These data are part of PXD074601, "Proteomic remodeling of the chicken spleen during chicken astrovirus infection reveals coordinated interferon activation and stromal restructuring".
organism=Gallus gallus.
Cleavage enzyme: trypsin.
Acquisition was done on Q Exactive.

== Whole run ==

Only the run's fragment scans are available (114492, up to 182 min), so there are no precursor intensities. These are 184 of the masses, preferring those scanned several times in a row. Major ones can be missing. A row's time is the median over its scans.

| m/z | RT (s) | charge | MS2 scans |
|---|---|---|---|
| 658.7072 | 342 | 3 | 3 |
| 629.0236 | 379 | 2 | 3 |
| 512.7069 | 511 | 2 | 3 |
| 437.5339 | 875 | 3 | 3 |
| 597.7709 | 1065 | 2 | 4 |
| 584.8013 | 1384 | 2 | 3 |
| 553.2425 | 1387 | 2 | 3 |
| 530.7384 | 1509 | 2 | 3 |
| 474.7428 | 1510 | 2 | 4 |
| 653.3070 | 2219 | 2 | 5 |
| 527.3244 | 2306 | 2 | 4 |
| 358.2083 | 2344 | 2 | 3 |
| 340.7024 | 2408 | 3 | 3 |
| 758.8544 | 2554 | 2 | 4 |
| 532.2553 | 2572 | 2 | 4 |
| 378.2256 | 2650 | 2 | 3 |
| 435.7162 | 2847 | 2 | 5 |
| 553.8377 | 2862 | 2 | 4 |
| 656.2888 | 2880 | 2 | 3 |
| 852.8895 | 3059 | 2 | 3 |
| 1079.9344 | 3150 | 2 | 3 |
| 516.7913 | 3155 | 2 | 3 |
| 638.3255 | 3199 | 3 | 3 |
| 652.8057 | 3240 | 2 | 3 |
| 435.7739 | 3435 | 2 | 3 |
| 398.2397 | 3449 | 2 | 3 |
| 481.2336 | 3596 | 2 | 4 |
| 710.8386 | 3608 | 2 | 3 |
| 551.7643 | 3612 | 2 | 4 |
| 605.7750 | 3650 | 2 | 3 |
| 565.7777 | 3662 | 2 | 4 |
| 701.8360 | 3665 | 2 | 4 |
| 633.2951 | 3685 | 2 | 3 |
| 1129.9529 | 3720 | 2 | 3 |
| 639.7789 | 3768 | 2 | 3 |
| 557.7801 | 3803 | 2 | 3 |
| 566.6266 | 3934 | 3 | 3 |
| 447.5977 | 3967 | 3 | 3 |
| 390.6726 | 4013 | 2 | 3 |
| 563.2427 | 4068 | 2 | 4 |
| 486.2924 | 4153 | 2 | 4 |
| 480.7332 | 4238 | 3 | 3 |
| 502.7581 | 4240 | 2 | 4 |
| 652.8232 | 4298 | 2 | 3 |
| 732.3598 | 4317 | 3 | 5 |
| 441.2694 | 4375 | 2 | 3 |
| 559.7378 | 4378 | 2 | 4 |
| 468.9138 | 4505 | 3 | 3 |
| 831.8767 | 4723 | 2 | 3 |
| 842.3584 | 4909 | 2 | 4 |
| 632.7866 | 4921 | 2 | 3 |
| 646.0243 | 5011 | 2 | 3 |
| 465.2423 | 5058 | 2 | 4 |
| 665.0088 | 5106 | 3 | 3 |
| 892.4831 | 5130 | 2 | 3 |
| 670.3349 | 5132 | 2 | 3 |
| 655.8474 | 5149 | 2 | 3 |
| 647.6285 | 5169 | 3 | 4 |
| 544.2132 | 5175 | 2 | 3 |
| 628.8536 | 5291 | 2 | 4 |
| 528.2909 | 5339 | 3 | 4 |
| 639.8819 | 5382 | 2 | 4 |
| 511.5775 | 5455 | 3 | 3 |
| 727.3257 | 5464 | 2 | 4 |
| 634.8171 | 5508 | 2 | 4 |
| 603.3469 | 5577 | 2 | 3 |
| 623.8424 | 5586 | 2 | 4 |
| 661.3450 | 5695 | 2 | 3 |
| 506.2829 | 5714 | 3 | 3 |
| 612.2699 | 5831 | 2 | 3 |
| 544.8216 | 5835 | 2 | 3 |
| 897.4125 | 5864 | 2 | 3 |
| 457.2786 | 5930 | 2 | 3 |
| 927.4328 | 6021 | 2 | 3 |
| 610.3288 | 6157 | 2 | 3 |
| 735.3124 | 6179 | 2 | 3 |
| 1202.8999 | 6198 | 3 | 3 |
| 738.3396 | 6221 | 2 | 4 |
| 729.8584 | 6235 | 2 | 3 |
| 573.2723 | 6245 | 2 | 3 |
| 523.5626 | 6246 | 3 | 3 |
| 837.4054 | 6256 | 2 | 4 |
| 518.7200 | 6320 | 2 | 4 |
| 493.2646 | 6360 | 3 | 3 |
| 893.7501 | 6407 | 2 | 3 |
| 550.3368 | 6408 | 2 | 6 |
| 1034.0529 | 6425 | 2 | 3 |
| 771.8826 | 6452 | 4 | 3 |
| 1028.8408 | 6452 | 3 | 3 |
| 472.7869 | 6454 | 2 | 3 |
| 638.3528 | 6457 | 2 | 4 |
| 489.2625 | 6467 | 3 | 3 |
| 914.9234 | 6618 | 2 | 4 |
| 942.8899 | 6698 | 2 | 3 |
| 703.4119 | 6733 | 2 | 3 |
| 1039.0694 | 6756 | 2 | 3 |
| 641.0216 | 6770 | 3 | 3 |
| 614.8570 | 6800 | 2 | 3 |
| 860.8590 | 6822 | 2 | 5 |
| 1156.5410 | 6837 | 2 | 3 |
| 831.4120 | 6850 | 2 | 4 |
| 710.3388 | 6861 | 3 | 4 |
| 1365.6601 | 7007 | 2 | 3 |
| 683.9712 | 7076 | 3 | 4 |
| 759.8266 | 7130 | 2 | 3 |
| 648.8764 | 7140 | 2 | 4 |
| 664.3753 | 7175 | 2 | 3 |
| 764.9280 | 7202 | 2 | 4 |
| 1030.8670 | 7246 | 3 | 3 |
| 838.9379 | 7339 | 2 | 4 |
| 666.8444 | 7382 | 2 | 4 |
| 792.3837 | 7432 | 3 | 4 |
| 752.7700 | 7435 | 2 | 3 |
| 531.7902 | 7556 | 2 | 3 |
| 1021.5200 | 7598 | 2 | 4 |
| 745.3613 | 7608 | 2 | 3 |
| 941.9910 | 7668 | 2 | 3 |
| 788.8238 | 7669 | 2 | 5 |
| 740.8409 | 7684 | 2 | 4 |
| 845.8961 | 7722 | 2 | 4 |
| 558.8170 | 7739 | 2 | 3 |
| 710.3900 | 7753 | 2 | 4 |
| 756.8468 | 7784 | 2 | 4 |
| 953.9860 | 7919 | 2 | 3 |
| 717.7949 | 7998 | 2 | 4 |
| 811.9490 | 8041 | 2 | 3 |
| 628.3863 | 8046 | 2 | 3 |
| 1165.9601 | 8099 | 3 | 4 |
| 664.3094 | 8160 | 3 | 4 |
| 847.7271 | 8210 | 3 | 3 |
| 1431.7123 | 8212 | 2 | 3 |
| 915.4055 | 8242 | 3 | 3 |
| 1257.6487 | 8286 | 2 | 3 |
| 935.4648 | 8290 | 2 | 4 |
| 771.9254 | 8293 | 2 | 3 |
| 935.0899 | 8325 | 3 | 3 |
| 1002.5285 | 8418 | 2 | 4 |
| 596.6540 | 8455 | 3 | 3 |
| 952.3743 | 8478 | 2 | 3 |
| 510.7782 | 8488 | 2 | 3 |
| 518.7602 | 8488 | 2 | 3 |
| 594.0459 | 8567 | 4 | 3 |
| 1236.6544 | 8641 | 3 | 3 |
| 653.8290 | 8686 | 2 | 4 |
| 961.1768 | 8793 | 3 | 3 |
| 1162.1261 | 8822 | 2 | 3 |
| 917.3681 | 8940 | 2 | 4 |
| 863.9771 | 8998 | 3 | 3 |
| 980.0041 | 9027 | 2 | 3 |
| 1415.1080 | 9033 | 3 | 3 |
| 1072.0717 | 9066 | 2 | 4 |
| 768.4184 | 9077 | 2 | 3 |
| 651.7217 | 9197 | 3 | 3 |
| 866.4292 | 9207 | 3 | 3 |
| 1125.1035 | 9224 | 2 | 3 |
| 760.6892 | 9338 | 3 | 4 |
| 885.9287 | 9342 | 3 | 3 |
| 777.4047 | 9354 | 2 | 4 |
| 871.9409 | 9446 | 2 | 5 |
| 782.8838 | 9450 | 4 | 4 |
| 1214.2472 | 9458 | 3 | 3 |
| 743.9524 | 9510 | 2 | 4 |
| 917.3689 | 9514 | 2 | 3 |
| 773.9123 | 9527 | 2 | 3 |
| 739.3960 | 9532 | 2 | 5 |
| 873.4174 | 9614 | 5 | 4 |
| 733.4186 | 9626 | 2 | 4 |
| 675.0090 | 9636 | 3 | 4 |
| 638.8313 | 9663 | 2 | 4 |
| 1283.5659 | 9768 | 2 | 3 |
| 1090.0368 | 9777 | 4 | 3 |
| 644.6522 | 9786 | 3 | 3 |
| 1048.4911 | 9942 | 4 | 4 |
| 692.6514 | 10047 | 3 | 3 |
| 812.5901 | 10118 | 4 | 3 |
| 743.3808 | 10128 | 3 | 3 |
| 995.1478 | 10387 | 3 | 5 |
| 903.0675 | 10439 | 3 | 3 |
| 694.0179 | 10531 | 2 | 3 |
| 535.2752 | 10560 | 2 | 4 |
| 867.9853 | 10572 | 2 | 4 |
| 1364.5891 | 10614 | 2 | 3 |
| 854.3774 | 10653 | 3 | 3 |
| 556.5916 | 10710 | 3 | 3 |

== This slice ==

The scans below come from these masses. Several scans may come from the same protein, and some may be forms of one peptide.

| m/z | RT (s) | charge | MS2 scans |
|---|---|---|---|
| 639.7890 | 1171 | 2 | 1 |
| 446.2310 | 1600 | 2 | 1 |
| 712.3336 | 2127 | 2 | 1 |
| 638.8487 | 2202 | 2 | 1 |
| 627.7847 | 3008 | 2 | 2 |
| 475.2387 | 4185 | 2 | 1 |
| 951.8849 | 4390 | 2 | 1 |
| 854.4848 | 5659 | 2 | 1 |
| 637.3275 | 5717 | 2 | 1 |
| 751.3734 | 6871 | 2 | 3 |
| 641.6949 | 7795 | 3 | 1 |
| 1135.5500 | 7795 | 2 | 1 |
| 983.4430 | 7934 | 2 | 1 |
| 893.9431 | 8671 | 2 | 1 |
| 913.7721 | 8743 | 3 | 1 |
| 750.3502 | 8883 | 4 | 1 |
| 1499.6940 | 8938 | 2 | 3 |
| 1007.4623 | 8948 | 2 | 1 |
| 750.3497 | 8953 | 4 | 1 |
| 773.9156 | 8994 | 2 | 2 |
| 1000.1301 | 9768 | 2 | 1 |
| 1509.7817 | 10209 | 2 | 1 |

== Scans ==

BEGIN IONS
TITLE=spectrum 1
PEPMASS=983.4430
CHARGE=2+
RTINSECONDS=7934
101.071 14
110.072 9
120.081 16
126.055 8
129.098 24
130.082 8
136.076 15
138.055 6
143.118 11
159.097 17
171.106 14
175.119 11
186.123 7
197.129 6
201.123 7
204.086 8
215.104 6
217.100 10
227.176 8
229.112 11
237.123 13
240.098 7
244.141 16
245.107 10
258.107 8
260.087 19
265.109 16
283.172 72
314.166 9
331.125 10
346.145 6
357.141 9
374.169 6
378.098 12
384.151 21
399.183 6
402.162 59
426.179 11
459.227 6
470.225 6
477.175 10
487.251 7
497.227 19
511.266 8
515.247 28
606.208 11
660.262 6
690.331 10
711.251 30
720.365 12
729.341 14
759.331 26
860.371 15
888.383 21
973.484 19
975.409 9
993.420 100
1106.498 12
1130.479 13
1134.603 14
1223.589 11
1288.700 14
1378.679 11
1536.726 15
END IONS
Peak labels:
711.251  y6
993.420  y9
1106.498  y10
260.087  b3
331.125  b4
402.162  b5
515.247  b6
729.341  b8
975.409  y9-H2O
384.151  b5-H2O
374.169  a5
487.251  a6
258.107  int DAA
346.145  int VDM
378.098  int PMC(+45.99)
459.227  int IVDM
511.266  int PGKPM
606.208  int PMC(+45.99)VE
660.262  int PGKPMC(+45.99)
Proposed sequence: SGDAAIVDMIPGKPMC(+45.99)VES
Estimated probability: 0.90
From: Elongation factor 1-alpha 1 (EEF1A, Q90835)

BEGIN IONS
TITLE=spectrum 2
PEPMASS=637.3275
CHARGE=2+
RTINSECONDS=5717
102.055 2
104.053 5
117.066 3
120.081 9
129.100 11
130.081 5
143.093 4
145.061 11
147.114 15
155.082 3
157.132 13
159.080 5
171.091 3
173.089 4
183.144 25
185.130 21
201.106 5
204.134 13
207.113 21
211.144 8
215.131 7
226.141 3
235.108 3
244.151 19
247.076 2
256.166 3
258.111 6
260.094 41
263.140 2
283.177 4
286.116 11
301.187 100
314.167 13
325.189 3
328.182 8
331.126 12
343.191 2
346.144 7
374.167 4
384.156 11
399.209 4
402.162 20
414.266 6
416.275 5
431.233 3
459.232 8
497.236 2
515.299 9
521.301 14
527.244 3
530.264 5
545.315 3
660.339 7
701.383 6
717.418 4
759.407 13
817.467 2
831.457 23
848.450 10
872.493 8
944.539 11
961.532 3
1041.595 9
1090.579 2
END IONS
Against scan 1, the neutral mass is about 692.23 Da lighter. Recurring here: scan 1's b4 and b5. Moved by the same mass: that scan's y9 to 301.187 (y3 here).
Peak labels:
147.114  y1
204.134  y2
301.187  y3
545.315  y5
660.339  y6
759.407  y7
872.493  y8
145.061  b2
331.126  b4
402.162  b5
283.177  y3-H2O
384.156  b5-H2O
497.236  b6-H2O
117.066  a2
374.167  a5
256.166  int AAI
258.111  int DAA
346.144  int VDM
399.209  int MIPG
104.053  imm M
Proposed sequence: SGDAAIVDMIPGK
Estimated probability: 0.99
From: Elongation factor 1-alpha 1 (EEF1A, Q90835)

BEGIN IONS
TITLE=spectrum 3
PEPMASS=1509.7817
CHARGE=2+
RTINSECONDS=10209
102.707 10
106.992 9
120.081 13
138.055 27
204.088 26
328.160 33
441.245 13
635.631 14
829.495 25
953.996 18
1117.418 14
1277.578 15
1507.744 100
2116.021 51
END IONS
Peak labels:
829.495  y7
953.996  y17++
328.160  b3
441.245  b4
Proposed sequence: NNVLIVC(+45.99)VPNPPIDEN(+0.98)NPTVPVTMLIR
Estimated probability: 0.30
Next best: NNVLIVC(+45.99)VPNPPIDENNPTVPVTMLIR selected as M+1 (prob. 0.20); NNVLIVC(+45.99)VPNPPIDENN(+0.98)PTVPVTMLIR (prob. 0.05)
Deamidation and a 13C precursor both add about 1 Da.
From: Nuclear pore complex protein Nup50 (NUP50, A0A8V0YFU8), if the peptide is right

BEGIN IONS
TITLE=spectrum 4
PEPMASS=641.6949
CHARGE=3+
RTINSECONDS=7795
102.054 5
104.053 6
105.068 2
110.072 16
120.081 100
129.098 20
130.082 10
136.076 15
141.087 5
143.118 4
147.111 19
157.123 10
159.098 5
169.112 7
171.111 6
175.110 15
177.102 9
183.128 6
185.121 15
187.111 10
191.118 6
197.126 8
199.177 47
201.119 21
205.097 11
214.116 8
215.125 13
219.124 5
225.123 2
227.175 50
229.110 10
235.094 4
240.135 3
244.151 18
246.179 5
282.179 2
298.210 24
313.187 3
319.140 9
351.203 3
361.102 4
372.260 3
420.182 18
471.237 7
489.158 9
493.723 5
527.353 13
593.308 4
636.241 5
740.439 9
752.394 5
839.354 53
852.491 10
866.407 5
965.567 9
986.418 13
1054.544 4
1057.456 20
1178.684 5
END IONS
Peak labels:
147.111  y1
246.179  y2
527.353  y5
852.491  y8
965.567  y9
1178.684  y11
205.097  b2
319.140  b3
1054.544  b10-NH3
177.102  a2
282.179  int PAI
313.187  int VVN
110.072  imm H
120.081  imm F
Proposed sequence: FGNLDVVNVLTSHPAIVK
Estimated probability: 0.90
From: Ankyrin repeat and LEM domain-containing protein 2 (ANKLE2, A0A8V0ZAD6)

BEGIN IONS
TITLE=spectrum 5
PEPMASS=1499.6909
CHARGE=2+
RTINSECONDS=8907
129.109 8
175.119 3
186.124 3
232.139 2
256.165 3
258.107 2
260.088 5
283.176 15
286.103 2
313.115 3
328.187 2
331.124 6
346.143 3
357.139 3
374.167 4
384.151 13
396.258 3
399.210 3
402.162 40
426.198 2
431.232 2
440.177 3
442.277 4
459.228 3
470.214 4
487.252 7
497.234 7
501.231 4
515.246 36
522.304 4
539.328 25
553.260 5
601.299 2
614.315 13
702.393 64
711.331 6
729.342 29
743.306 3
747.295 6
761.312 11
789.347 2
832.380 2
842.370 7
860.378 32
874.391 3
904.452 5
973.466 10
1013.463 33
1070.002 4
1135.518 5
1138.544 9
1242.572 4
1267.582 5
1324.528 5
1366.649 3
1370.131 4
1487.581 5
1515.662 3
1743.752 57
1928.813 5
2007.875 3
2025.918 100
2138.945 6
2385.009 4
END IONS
Compared with scan 1, the neutral mass is about 1032.50 Da heavier. Recurring here: that scan's b3, b4, b5, b6 and b8. Moved by the same mass: scan 1's y6 to 1743.752 (y15 here), y9 to 2025.918 (y18 here).
Peak labels:
175.119  y1
232.139  y2
442.277  y4
539.328  y5
702.393  y6
904.452  y8
1138.544  y10
1267.582  y11
1366.649  y12
1515.662  y13
1743.752  y15
2025.918  y18
1013.463  y18++
1070.002  y19++
1135.518  y20++
1242.572  y22++
260.088  b3
331.124  b4
402.162  b5
515.246  b6
614.315  b7
729.342  b8
860.378  b9
973.466  b10
522.304  y5-NH3
313.115  b4-H2O
384.151  b5-H2O
497.234  b6-H2O
711.331  b8-H2O
842.370  b9-H2O
374.167  a5
487.252  a6
832.380  a9
186.124  int GK
256.165  int AAI
258.107  int DAA
283.176  int PGK
328.187  int IVD
346.143  int VDM
396.258  int IPGK
459.228  int IVDM
Proposed sequence: SGDAAIVDMIPGKPMC(+45.99)VESFSDYPPLGR
Estimated probability: 0.99
From: Elongation factor 1-alpha 1 (EEF1A, Q90835)

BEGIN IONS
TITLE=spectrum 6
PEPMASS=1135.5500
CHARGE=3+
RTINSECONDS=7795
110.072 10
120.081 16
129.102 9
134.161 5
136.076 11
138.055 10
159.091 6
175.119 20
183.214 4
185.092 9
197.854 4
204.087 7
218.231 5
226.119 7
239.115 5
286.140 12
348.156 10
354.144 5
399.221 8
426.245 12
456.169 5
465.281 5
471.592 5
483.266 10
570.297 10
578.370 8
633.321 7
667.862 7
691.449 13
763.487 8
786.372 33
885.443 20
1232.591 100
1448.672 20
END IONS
Peak labels:
175.119  y1
426.245  y4
483.266  y5
570.297  y6
786.372  y8
885.443  y9
1232.591  y12
1448.672  y14
465.281  b4
578.370  b5
691.449  b6
667.862  b13++
185.092  int PS
239.115  int HT
348.156  int PSY
110.072  imm H
120.081  imm F
136.076  imm Y
Proposed sequence: ILHTLLASGEDALDFTQESEPSYVSESGPPGR selected as M+2
Estimated probability: 0.90
From: Nuclear pore complex protein Nup93 (NUP93, A0A8V1A4I4)

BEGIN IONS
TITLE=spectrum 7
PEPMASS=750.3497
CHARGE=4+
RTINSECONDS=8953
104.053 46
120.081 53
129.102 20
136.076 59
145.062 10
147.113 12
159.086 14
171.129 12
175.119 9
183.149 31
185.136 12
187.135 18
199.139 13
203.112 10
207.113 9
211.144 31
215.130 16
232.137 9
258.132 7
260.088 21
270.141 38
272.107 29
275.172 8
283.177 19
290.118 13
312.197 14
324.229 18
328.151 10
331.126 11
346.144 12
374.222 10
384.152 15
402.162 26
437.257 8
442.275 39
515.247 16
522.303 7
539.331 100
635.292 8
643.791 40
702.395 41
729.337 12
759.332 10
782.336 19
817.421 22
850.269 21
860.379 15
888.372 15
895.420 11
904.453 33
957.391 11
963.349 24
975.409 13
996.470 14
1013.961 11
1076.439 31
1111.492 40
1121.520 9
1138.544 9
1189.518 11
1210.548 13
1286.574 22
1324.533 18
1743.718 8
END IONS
The same neutral mass as scan 5, at another charge. The peaks in common include scan 5's b8, b9, y1, y4, y5, y6, y8 and y10.
Peak labels:
175.119  y1
442.275  y4
539.331  y5
702.395  y6
817.421  y7
904.453  y8
1138.544  y10
145.062  b2
260.088  b3
331.126  b4
402.162  b5
515.247  b6
729.337  b8
860.379  b9
522.303  y5-NH3
1121.520  y10-NH3
384.152  b5-H2O
183.149  int IP-CO
211.144  int IP
283.177  int PGK
346.144  int VDM
104.053  imm M
120.081  imm F
136.076  imm Y
Proposed sequence: SGDAAIVDMIPGKPMC(+45.99)VESFSDYPPLGR
Estimated probability: 0.99
From: Elongation factor 1-alpha 1 (EEF1A, Q90835)

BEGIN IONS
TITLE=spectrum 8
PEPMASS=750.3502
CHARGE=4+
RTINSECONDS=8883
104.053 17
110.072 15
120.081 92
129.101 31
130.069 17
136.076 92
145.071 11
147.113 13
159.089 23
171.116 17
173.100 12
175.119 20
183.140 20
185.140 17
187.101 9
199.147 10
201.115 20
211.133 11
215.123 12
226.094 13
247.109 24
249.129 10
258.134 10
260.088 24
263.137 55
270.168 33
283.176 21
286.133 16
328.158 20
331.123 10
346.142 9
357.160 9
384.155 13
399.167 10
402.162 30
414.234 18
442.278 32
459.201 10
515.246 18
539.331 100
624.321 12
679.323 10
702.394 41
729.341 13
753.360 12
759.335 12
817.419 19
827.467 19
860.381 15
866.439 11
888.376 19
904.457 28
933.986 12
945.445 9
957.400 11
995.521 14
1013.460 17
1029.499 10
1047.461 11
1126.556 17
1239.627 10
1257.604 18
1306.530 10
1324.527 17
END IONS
The same precursor as scan 7. The peaks in common include scan 7's b8, b9, y1, y4, y5, y6, y7 and y8.
Peak labels:
175.119  y1
442.278  y4
539.331  y5
270.168  y5++
702.394  y6
817.419  y7
904.457  y8
1013.460  y18++
260.088  b3
331.123  b4
402.162  b5
515.246  b6
729.341  b8
860.381  b9
384.155  b5-H2O
283.176  int PGK
346.142  int VDM
104.053  imm M
120.081  imm F
136.076  imm Y
Proposed sequence: SGDAAIVDMIPGKPMC(+45.99)VESFSDYPPLGR
Estimated probability: 0.90
From: Elongation factor 1-alpha 1 (EEF1A, Q90835)

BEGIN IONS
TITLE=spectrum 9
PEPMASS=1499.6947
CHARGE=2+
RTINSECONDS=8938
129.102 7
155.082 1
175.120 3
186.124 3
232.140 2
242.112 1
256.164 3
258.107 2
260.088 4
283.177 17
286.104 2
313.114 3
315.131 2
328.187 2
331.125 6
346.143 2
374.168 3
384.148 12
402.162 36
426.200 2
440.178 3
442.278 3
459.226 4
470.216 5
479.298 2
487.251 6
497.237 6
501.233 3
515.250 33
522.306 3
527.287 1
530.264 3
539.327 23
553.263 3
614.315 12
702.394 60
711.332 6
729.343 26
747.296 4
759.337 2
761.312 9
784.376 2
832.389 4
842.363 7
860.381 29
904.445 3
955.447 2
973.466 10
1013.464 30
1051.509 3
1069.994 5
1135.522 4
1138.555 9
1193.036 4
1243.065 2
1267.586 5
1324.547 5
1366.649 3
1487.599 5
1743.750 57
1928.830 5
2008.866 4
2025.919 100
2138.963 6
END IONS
The same neutral mass as scan 8, in a different charge state. The peaks in common include scan 8's b8, b9, y1, y4, y5, y6, y8 and y18++.
Peak labels:
175.120  y1
232.140  y2
442.278  y4
539.327  y5
702.394  y6
904.445  y8
1051.509  y9
1138.555  y10
1267.586  y11
1366.649  y12
1743.750  y15
2025.919  y18
1013.464  y18++
1069.994  y19++
1135.522  y20++
1193.036  y21++
260.088  b3
331.125  b4
402.162  b5
515.250  b6
614.315  b7
729.343  b8
860.381  b9
973.466  b10
522.306  y5-NH3
313.114  b4-H2O
384.148  b5-H2O
497.237  b6-H2O
711.332  b8-H2O
842.363  b9-H2O
955.447  b10-H2O
374.168  a5
487.251  a6
832.389  a9
155.082  int PG
186.124  int GK
256.164  int AAI
258.107  int DAA
283.177  int PGK
315.131  int GDAA
328.187  int IVD
346.143  int VDM
459.226  int IVDM
Proposed sequence: SGDAAIVDMIPGKPMC(+45.99)VESFSDYPPLGR
Estimated probability: 0.99
From: Elongation factor 1-alpha 1 (EEF1A, Q90835)

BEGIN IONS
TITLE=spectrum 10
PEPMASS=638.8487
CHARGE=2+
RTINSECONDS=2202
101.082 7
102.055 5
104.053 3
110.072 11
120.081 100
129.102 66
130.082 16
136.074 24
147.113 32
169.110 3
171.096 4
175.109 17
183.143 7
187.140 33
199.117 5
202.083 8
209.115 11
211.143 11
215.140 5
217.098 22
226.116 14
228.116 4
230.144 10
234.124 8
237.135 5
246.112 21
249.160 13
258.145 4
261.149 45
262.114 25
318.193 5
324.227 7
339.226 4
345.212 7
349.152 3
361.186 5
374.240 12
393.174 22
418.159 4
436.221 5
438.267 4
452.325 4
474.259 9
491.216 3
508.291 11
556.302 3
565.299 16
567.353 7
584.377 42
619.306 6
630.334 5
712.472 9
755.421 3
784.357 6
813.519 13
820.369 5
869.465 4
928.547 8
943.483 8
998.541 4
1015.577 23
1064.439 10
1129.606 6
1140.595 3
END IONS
Peak labels:
147.113  y1
374.240  y3
584.377  y5
712.472  y6
813.519  y7
928.547  y8
1015.577  y9
508.291  y9++
349.152  b3
129.102  y1-H2O
567.353  y5-NH3
234.124  a2
630.334  precursor-NH3++
324.227  int PII
418.159  int NSDT
438.267  int PIIN
452.325  int KPII
120.081  imm F
Proposed sequence: FNSDTKPIINK
Estimated probability: 0.99
From: Nuclear pore complex protein Nup93 (NUP93, A0A8V1A4I4)

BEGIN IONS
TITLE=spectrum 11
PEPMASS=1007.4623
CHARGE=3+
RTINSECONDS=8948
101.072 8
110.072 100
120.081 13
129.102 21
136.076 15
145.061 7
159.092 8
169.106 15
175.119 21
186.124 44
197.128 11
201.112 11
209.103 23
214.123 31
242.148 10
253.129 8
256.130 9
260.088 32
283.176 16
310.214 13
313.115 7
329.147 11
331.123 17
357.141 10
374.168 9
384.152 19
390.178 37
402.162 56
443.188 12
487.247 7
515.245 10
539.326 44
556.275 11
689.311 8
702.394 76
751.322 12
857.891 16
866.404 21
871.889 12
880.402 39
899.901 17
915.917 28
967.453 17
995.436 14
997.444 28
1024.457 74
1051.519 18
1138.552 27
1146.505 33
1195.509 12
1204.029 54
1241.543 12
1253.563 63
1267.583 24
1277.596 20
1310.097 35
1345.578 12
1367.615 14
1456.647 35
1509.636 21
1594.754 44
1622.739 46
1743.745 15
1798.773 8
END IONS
Compared with scan 9, this peptide measures about 21.99 Da heavier. Recurring here: that scan's b6, y1, y5, y6, y9, y10, y11 and y15. Shifted by that mass, divided by the ion's charge: that scan's b8 to 751.322, b10 to 995.436, y21++ to 1204.029.
Peak labels:
175.119  y1
539.326  y5
702.394  y6
1051.519  y9
1138.552  y10
1267.583  y11
1743.745  y15
1204.029  y21++
1253.563  y22++
1310.097  y23++
145.061  b2
260.088  b3
331.123  b4
402.162  b5
515.245  b6
751.322  b8
995.436  b10
1277.596  b13
1241.543  b23++
1195.509  y21-NH3++
313.115  b4-H2O
384.152  b5-H2O
374.168  a5
487.247  a6
967.453  a10
186.124  int GK
283.176  int PGK
120.081  imm F
136.076  imm Y
Proposed sequence: SGDAAIVDMIPGKPMC(+45.99)VESFSDYPPLGR, carrying a sodium ion in place of a proton (+21.982 Da) at an undetermined site
Estimated probability: 0.90
From: Elongation factor 1-alpha 1 (EEF1A, Q90835)

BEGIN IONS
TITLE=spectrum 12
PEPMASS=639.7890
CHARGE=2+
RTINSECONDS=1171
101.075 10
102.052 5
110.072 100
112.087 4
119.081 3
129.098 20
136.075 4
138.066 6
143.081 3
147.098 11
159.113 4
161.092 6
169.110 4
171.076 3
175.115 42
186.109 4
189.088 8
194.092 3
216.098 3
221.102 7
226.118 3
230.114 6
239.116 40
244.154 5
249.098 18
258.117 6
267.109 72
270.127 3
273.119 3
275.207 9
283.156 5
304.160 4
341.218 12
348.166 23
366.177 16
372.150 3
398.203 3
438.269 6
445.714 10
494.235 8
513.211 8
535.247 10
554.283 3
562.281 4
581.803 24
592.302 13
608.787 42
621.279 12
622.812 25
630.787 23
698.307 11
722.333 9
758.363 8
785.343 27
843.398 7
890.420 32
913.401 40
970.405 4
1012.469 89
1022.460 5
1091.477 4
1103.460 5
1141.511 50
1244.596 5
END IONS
Peak labels:
535.247  y5
698.307  y6
785.343  y7
913.401  y8
1012.469  y9
1141.511  y10
267.109  b2
366.177  b3
494.235  b4
273.119  y2-NH3
249.098  b2-H2O
348.166  b3-H2O
239.116  a2
630.787  precursor-H2O++
216.098  int QS
110.072  imm H
112.087  imm R-NH3
136.075  imm Y
Proposed sequence: HEVQSYSSADR
Estimated probability: 0.99
From: Ankyrin repeat and LEM domain-containing protein 2 (ANKLE2, A0A8V0ZAD6)

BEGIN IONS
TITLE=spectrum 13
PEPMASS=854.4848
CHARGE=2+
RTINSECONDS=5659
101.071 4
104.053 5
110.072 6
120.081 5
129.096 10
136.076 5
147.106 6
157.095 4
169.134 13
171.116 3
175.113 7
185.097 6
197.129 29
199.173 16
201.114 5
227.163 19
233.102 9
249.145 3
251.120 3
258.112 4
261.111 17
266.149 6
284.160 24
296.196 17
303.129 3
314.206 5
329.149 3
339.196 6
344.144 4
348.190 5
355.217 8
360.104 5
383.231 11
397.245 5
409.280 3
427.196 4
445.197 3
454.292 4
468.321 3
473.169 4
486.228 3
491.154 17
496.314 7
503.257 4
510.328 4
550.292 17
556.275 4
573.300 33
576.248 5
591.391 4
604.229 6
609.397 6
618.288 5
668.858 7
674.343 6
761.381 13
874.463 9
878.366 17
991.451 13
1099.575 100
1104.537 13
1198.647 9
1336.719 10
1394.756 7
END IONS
Peak labels:
348.190  y3
573.300  y5
674.343  y6
761.381  y7
874.463  y8
1099.575  y10
550.292  y10++
1198.647  y11
1394.756  y13
314.206  b3
510.328  b5
609.397  b6
556.275  y5-NH3
296.196  b3-H2O
591.391  b6-H2O
266.149  int SPV-H2O
284.160  int SPV
383.231  int SPVV
397.245  int LSPV
427.196  int PQSN
101.071  imm Q
Proposed sequence: LLSPVVPQISTPQSNK
Estimated probability: 0.99
From: Nuclear pore complex protein Nup93 (NUP93, A0A8V1A4I4)
Likely interfering peptide: MEDDILIMEDQNNK (2+, m/z 854.38): y4 503.257, b5 604.229, y5 618.288, y7 878.366, y8 991.451, y9 1104.537

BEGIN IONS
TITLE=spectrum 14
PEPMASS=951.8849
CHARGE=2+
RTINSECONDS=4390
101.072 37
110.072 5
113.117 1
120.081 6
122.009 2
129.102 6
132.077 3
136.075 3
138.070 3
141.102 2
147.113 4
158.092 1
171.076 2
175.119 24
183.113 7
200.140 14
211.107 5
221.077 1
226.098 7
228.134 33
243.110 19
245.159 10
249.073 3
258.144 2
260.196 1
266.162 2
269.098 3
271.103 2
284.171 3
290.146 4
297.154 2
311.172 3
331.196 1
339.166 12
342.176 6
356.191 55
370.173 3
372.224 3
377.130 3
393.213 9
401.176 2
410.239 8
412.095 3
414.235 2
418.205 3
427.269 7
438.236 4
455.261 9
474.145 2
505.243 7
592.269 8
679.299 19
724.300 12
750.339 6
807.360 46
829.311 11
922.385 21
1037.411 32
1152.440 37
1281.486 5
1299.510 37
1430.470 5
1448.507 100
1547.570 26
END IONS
Peak labels:
175.119  y1
290.146  y2
418.205  y3
592.269  y5
679.299  y6
750.339  y7
807.360  y8
922.385  y9
1037.411  y10
1152.440  y11
1299.510  y12
1448.507  y13
1547.570  y14
228.134  b2
356.191  b3
455.261  b4
158.092  y1-NH3
401.176  y3-NH3
829.311  y15-H2O++
211.107  b2-NH3
339.166  b3-NH3
438.236  b4-NH3
200.140  a2
427.269  a4
221.077  int VC(+45.99)-CO
243.110  int NQ
249.073  int VC(+45.99)
342.176  int NQV
377.130  int QVC(+45.99)
101.072  imm Q
120.081  imm F
Proposed sequence: LNQVC(+45.99)FDDDGASSSQDR
Estimated probability: 0.99
From: Nuclear pore complex protein Nup93 (NUP93, A0A8V1A4I4)

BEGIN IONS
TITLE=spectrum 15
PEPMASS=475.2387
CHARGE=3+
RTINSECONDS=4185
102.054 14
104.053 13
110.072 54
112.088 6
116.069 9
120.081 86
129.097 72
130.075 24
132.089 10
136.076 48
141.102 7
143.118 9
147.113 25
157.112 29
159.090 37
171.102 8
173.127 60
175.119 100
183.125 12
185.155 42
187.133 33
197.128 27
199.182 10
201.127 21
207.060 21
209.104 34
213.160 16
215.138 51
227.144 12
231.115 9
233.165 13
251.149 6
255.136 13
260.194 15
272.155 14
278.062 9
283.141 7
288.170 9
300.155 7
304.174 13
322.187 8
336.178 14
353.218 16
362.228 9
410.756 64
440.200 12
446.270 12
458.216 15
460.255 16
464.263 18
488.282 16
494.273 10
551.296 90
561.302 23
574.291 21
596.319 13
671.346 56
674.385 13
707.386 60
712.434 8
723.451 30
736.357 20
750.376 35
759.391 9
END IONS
Peak labels: none made
Proposed sequence: no reliable match

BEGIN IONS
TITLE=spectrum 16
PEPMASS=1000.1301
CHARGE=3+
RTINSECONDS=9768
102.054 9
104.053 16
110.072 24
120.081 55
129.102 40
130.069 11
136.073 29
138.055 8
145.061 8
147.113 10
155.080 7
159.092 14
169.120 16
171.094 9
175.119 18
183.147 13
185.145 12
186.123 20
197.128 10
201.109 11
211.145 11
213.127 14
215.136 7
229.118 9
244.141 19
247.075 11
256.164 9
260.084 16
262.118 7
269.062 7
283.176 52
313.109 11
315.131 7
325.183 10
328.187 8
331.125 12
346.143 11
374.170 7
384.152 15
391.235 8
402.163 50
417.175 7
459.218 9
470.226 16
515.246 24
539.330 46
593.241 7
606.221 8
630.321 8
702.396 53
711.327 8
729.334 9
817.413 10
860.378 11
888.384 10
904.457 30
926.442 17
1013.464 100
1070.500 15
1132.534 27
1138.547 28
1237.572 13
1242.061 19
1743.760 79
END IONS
Same neutral mass as scan 5, at another charge, but 14 min later. Recurring here: scan 5's b9, y1, y5, y6, y8, y10, y15 and y18++.
Peak labels:
175.119  y1
539.330  y5
702.396  y6
817.413  y7
904.457  y8
1138.547  y10
1743.760  y15
1013.464  y18++
145.061  b2
260.084  b3
331.125  b4
402.163  b5
515.246  b6
729.334  b8
860.378  b9
1070.500  b11
213.127  y4-NH3++
313.109  b4-H2O
384.152  b5-H2O
711.327  b8-H2O
374.170  a5
155.080  int PG
183.147  int IP-CO
186.123  int GK
211.145  int IP
229.118  int VE
247.075  int DM
256.164  int AAI
283.176  int PGK
315.131  int GDAA
328.187  int IVD
346.143  int VDM
102.054  imm E
104.053  imm M
120.081  imm F
136.073  imm Y
Proposed sequence: SGDAAIVDMIPGKPMC(+45.99)VESFSDYPPLGR
Estimated probability: 0.99
From: Elongation factor 1-alpha 1 (EEF1A, Q90835)

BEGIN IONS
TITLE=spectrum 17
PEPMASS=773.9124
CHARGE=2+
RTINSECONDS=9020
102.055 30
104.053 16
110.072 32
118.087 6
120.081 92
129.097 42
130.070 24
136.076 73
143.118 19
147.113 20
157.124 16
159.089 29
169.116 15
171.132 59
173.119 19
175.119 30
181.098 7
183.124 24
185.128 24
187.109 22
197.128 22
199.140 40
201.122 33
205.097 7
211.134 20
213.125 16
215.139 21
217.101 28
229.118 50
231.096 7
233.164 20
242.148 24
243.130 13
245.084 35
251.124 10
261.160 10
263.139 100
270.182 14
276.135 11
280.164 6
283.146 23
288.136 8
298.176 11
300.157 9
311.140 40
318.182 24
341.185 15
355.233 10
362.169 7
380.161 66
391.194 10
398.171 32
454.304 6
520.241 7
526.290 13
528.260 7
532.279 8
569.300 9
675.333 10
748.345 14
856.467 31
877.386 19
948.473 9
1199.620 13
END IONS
Peak labels:
175.119  y1
391.194  y3
748.345  y7
877.386  y8
201.122  b2
856.467  b8
102.055  imm E
Proposed sequence: TVSIRIEGTQADTR
Estimated probability: 0.45
From: Exocyst complex component 3 (EXOC3, F1NHD9), if the peptide is right

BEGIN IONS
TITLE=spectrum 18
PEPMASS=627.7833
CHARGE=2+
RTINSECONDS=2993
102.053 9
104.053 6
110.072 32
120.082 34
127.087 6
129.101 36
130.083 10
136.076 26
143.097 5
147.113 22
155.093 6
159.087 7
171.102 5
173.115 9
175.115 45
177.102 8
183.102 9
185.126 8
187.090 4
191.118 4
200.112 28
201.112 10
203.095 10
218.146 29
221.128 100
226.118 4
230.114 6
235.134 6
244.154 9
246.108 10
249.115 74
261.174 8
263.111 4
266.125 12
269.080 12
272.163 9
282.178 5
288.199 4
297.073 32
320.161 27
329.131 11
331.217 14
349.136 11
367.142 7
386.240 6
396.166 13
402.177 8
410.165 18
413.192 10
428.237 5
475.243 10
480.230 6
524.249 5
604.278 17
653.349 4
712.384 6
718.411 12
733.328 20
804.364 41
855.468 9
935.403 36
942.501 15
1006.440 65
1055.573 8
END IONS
Peak labels:
475.243  y3
604.278  y4
733.328  y5
804.364  y6
935.403  y7
1006.440  y8
320.161  b3
221.128  a2
102.053  imm E
104.053  imm M
110.072  imm H
120.082  imm F
136.076  imm Y
Proposed sequence: TFAMAEEYHR
Estimated probability: 0.99
From: Nuclear pore complex protein Nup93 (NUP93, A0A8V1A4I4)

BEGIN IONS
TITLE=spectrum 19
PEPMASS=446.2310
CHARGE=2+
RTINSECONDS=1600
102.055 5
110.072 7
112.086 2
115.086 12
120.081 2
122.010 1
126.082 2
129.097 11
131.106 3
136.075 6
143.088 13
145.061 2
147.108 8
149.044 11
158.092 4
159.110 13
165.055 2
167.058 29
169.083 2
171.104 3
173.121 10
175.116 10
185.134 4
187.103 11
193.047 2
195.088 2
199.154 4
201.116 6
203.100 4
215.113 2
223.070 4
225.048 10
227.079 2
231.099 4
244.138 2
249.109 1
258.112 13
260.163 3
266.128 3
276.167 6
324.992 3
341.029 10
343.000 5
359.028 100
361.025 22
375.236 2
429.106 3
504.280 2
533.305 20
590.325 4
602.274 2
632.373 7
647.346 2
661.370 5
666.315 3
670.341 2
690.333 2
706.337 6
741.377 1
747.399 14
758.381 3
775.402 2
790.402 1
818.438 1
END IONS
Peak labels:
175.116  y1
590.325  y5
661.370  y6
790.402  y7
231.099  b2
158.092  y1-NH3
203.100  a2
102.055  imm E
112.086  imm R-NH3
Proposed sequence: TEAASEKR
Estimated probability: 0.45
Next best: TETKQER (prob. 0.15)
The fragments do not clearly separate these candidates.
From: Nuclear pore complex protein Nup50 (NUP50, A0A8V0YFU8), if the peptide is right

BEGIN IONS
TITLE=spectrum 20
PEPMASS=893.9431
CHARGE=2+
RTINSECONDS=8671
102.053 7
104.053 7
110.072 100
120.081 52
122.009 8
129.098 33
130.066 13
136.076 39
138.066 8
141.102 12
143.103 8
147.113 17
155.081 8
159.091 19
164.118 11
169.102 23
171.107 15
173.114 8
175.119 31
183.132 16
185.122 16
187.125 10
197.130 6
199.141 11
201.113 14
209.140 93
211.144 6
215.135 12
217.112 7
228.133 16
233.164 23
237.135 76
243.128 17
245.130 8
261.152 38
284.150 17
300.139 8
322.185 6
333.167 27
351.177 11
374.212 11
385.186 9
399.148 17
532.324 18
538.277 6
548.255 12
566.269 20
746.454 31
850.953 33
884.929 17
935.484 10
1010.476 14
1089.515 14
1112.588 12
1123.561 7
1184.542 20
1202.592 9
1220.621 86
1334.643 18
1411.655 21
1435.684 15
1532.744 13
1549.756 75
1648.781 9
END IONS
Peak labels:
175.119  y1
322.185  y2
532.324  y4
746.454  y6
1010.476  y8
1123.561  y9
1220.621  y10
1334.643  y11
1435.684  y12
1549.756  y13
237.135  b2
351.177  b3
566.269  b5
1202.592  y10-H2O
1532.744  y13-NH3
333.167  b3-H2O
548.255  b5-H2O
209.140  a2
884.929  precursor-NH3++
211.144  int PL
110.072  imm H
120.081  imm F
Proposed sequence: HVNTNPLC(+45.99)DLTPIFR selected as M+1
Estimated probability: 0.99
From: Nuclear pore complex protein Nup50 (NUP50, A0A8V0YFU8)

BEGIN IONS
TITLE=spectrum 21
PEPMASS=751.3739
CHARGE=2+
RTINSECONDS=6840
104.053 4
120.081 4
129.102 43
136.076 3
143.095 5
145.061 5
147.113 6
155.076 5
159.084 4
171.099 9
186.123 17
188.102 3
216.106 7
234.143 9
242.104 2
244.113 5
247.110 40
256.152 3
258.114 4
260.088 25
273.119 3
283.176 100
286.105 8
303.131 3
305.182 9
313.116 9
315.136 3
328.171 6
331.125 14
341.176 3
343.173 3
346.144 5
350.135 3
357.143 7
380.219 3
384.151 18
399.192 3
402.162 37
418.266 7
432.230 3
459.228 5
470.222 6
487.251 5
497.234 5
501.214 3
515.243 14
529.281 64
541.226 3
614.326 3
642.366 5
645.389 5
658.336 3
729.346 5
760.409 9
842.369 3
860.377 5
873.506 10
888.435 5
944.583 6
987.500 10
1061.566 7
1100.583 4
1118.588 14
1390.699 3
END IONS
Relative to scan 2, the neutral mass is about 228.09 Da heavier. Shared peaks include scan 2's b2, b4 and b5. Moved by the same mass: that scan's y2 to 432.230 (y4 here), y3 to 529.281 (y5 here), y6 to 888.435 (y8 here), y7 to 987.500 (y9 here), y8 to 1100.583 (y10 here).
Peak labels:
247.110  y2
432.230  y4
529.281  y5
642.366  y6
888.435  y8
987.500  y9
1100.583  y10
145.061  b2
260.088  b3
331.125  b4
402.162  b5
515.243  b6
614.326  b7
729.346  b8
860.377  b9
313.116  b4-H2O
384.151  b5-H2O
497.234  b6-H2O
842.369  b9-H2O
303.131  a4
487.251  a6
186.123  int GK
283.176  int PGK
346.144  int VDM
459.228  int IVDM
104.053  imm M
Proposed sequence: SGDAAIVDMIPGKPM
Estimated probability: 0.99
From: Elongation factor 1-alpha 1 (EEF1A, Q90835)

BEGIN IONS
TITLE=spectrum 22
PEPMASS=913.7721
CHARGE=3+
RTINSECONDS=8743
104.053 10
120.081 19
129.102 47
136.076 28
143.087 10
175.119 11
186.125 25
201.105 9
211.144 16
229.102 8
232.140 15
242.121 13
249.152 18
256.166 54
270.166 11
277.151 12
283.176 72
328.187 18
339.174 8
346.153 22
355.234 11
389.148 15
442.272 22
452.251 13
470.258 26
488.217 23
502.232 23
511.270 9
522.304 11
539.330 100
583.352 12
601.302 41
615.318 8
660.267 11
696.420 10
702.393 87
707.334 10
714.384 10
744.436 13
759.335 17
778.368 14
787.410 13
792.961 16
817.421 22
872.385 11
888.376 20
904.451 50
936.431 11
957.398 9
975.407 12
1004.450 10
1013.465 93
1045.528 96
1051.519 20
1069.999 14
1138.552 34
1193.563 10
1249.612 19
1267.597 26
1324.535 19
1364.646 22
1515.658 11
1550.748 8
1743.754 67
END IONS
Relative to scan 5, the neutral mass is about 259.07 Da lighter. Shared peaks include scan 5's y6, y8, y10, y11, y13, y15, y18++ and y19++. Shifted by that mass: scan 5's b6 to 256.166 (b3 here), b7 to 355.234 (b4 here), b8 to 470.258 (b5 here), b9 to 601.302 (b6 here), b10 to 714.384 (b7 here).
Peak labels:
175.119  y1
232.140  y2
442.272  y4
539.330  y5
270.166  y5++
702.393  y6
817.421  y7
904.451  y8
1051.519  y9
1138.552  y10
1267.597  y11
1515.658  y13
1743.754  y15
872.385  y15++
936.431  y16++
1013.465  y18++
1069.999  y19++
256.166  b3
355.234  b4
470.258  b5
601.302  b6
714.384  b7
522.304  y5-NH3
1004.450  y18-H2O++
452.251  b5-H2O
186.125  int GK
201.105  int PM-CO
211.144  int IP
229.102  int PM
283.176  int PGK
328.187  int IVD
511.270  int PGKPM
660.267  int PGKPMC(+45.99)
104.053  imm M
120.081  imm F
136.076  imm Y
Proposed sequence: AAIVDMIPGKPMC(+45.99)VESFSDYPPLGR
Estimated probability: 0.99
From: Elongation factor 1-alpha 1 (EEF1A, Q90835)

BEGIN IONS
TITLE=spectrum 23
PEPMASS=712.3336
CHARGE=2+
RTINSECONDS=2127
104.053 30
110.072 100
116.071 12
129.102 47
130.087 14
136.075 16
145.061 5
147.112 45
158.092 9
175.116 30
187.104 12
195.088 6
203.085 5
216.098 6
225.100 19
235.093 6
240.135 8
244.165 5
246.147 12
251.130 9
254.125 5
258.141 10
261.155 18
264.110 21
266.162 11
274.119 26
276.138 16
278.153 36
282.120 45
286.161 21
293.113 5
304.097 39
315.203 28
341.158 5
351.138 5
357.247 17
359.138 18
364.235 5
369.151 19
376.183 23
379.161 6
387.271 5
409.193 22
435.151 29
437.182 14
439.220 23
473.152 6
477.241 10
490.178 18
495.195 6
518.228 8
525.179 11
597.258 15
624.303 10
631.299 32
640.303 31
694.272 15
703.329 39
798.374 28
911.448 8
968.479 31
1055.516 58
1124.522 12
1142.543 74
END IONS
Peak labels:
175.116  y1
477.241  y5
624.303  y6
798.374  y8
911.448  y9
968.479  y10
1055.516  y11
1142.543  y12
640.303  y13++
145.061  b2
282.120  b3
369.151  b4
158.092  y1-NH3
1124.522  y12-H2O
631.299  y13-H2O++
264.110  b3-H2O
351.138  b4-H2O
495.195  b6-H2O
254.125  a3
341.158  a4
703.329  precursor-H2O++
195.088  int GH
225.100  int HS
379.161  int SSFG
110.072  imm H
Proposed sequence: SGHSSGLSSFGSGTR
Estimated probability: 0.99
From: Nuclear pore complex protein Nup50 (NUP50, A0A8V0YFU8)

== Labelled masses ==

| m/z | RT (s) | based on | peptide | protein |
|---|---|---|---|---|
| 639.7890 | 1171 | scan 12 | HEVQSYSSADR | ANKLE2 |
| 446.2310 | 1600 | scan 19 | TEAASEKR (only a guess) | NUP50, if the peptide is right |
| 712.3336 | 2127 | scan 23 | SGHSSGLSSFGSGTR | NUP50 |
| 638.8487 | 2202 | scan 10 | FNSDTKPIINK | NUP93 |
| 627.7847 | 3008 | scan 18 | TFAMAEEYHR | NUP93 |
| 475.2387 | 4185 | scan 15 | unassigned | - |
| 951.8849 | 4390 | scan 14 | LNQVC(+45.99)FDDDGASSSQDR | NUP93 |
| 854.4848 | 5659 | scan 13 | LLSPVVPQISTPQSNK | NUP93 |
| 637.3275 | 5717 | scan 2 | SGDAAIVDMIPGK | EEF1A |
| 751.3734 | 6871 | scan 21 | SGDAAIVDMIPGKPM | EEF1A |
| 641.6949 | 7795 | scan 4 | FGNLDVVNVLTSHPAIVK | ANKLE2 |
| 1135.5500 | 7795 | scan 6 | ILHTLLASGEDALDFTQESEPSYVSESGPPGR selected as M+2 | NUP93 |
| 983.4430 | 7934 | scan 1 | SGDAAIVDMIPGKPMC(+45.99)VES | EEF1A |
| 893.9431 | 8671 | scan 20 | HVNTNPLC(+45.99)DLTPIFR selected as M+1 | NUP50 |
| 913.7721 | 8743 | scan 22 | AAIVDMIPGKPMC(+45.99)VESFSDYPPLGR | EEF1A |
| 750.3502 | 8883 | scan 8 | SGDAAIVDMIPGKPMC(+45.99)VESFSDYPPLGR | EEF1A |
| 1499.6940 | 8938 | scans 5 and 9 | SGDAAIVDMIPGKPMC(+45.99)VESFSDYPPLGR | EEF1A |
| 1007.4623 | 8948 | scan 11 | SGDAAIVDMIPGKPMC(+45.99)VESFSDYPPLGR + a sodium ion in place of a proton (+21.982 Da) (site open) | EEF1A |
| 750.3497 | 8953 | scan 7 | SGDAAIVDMIPGKPMC(+45.99)VESFSDYPPLGR | EEF1A |
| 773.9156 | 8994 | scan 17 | TVSIRIEGTQADTR (only a guess) | EXOC3, if the peptide is right |
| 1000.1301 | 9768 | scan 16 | SGDAAIVDMIPGKPMC(+45.99)VESFSDYPPLGR | EEF1A |
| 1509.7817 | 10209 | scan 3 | NNVLIVC(+45.99)VPNPPIDEN(+0.98)NPTVPVTMLIR (only a guess) | NUP50, if the peptide is right |

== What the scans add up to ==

- Scans 1, 2, 5, 7, 8, 9, 11, 16, 21 and 22: 5 peptides of Elongation factor 1-alpha 1 (EEF1A, Q90835). These scans cover residues 396-423 of its 462 residues.
- Scans 4 and 12: 2 peptides of Ankyrin repeat and LEM domain-containing protein 2 (ANKLE2, A0A8V0ZAD6). These scans cover residues 441-458 and 926-936 of its 1016 residues.
- Scans 6, 10, 13, 14 and 18: 5 peptides of Nuclear pore complex protein Nup93 (NUP93, A0A8V1A4I4). These scans cover residues 58-67, 81-112, 355-371, 538-548 and 582-597 of its 756 residues.
- Scans 20 and 23: 2 peptides of Nuclear pore complex protein Nup50 (NUP50, A0A8V0YFU8). These scans cover residues 197-211 and 297-311 of its 487 residues. Scans 3 and 19 may belong here too.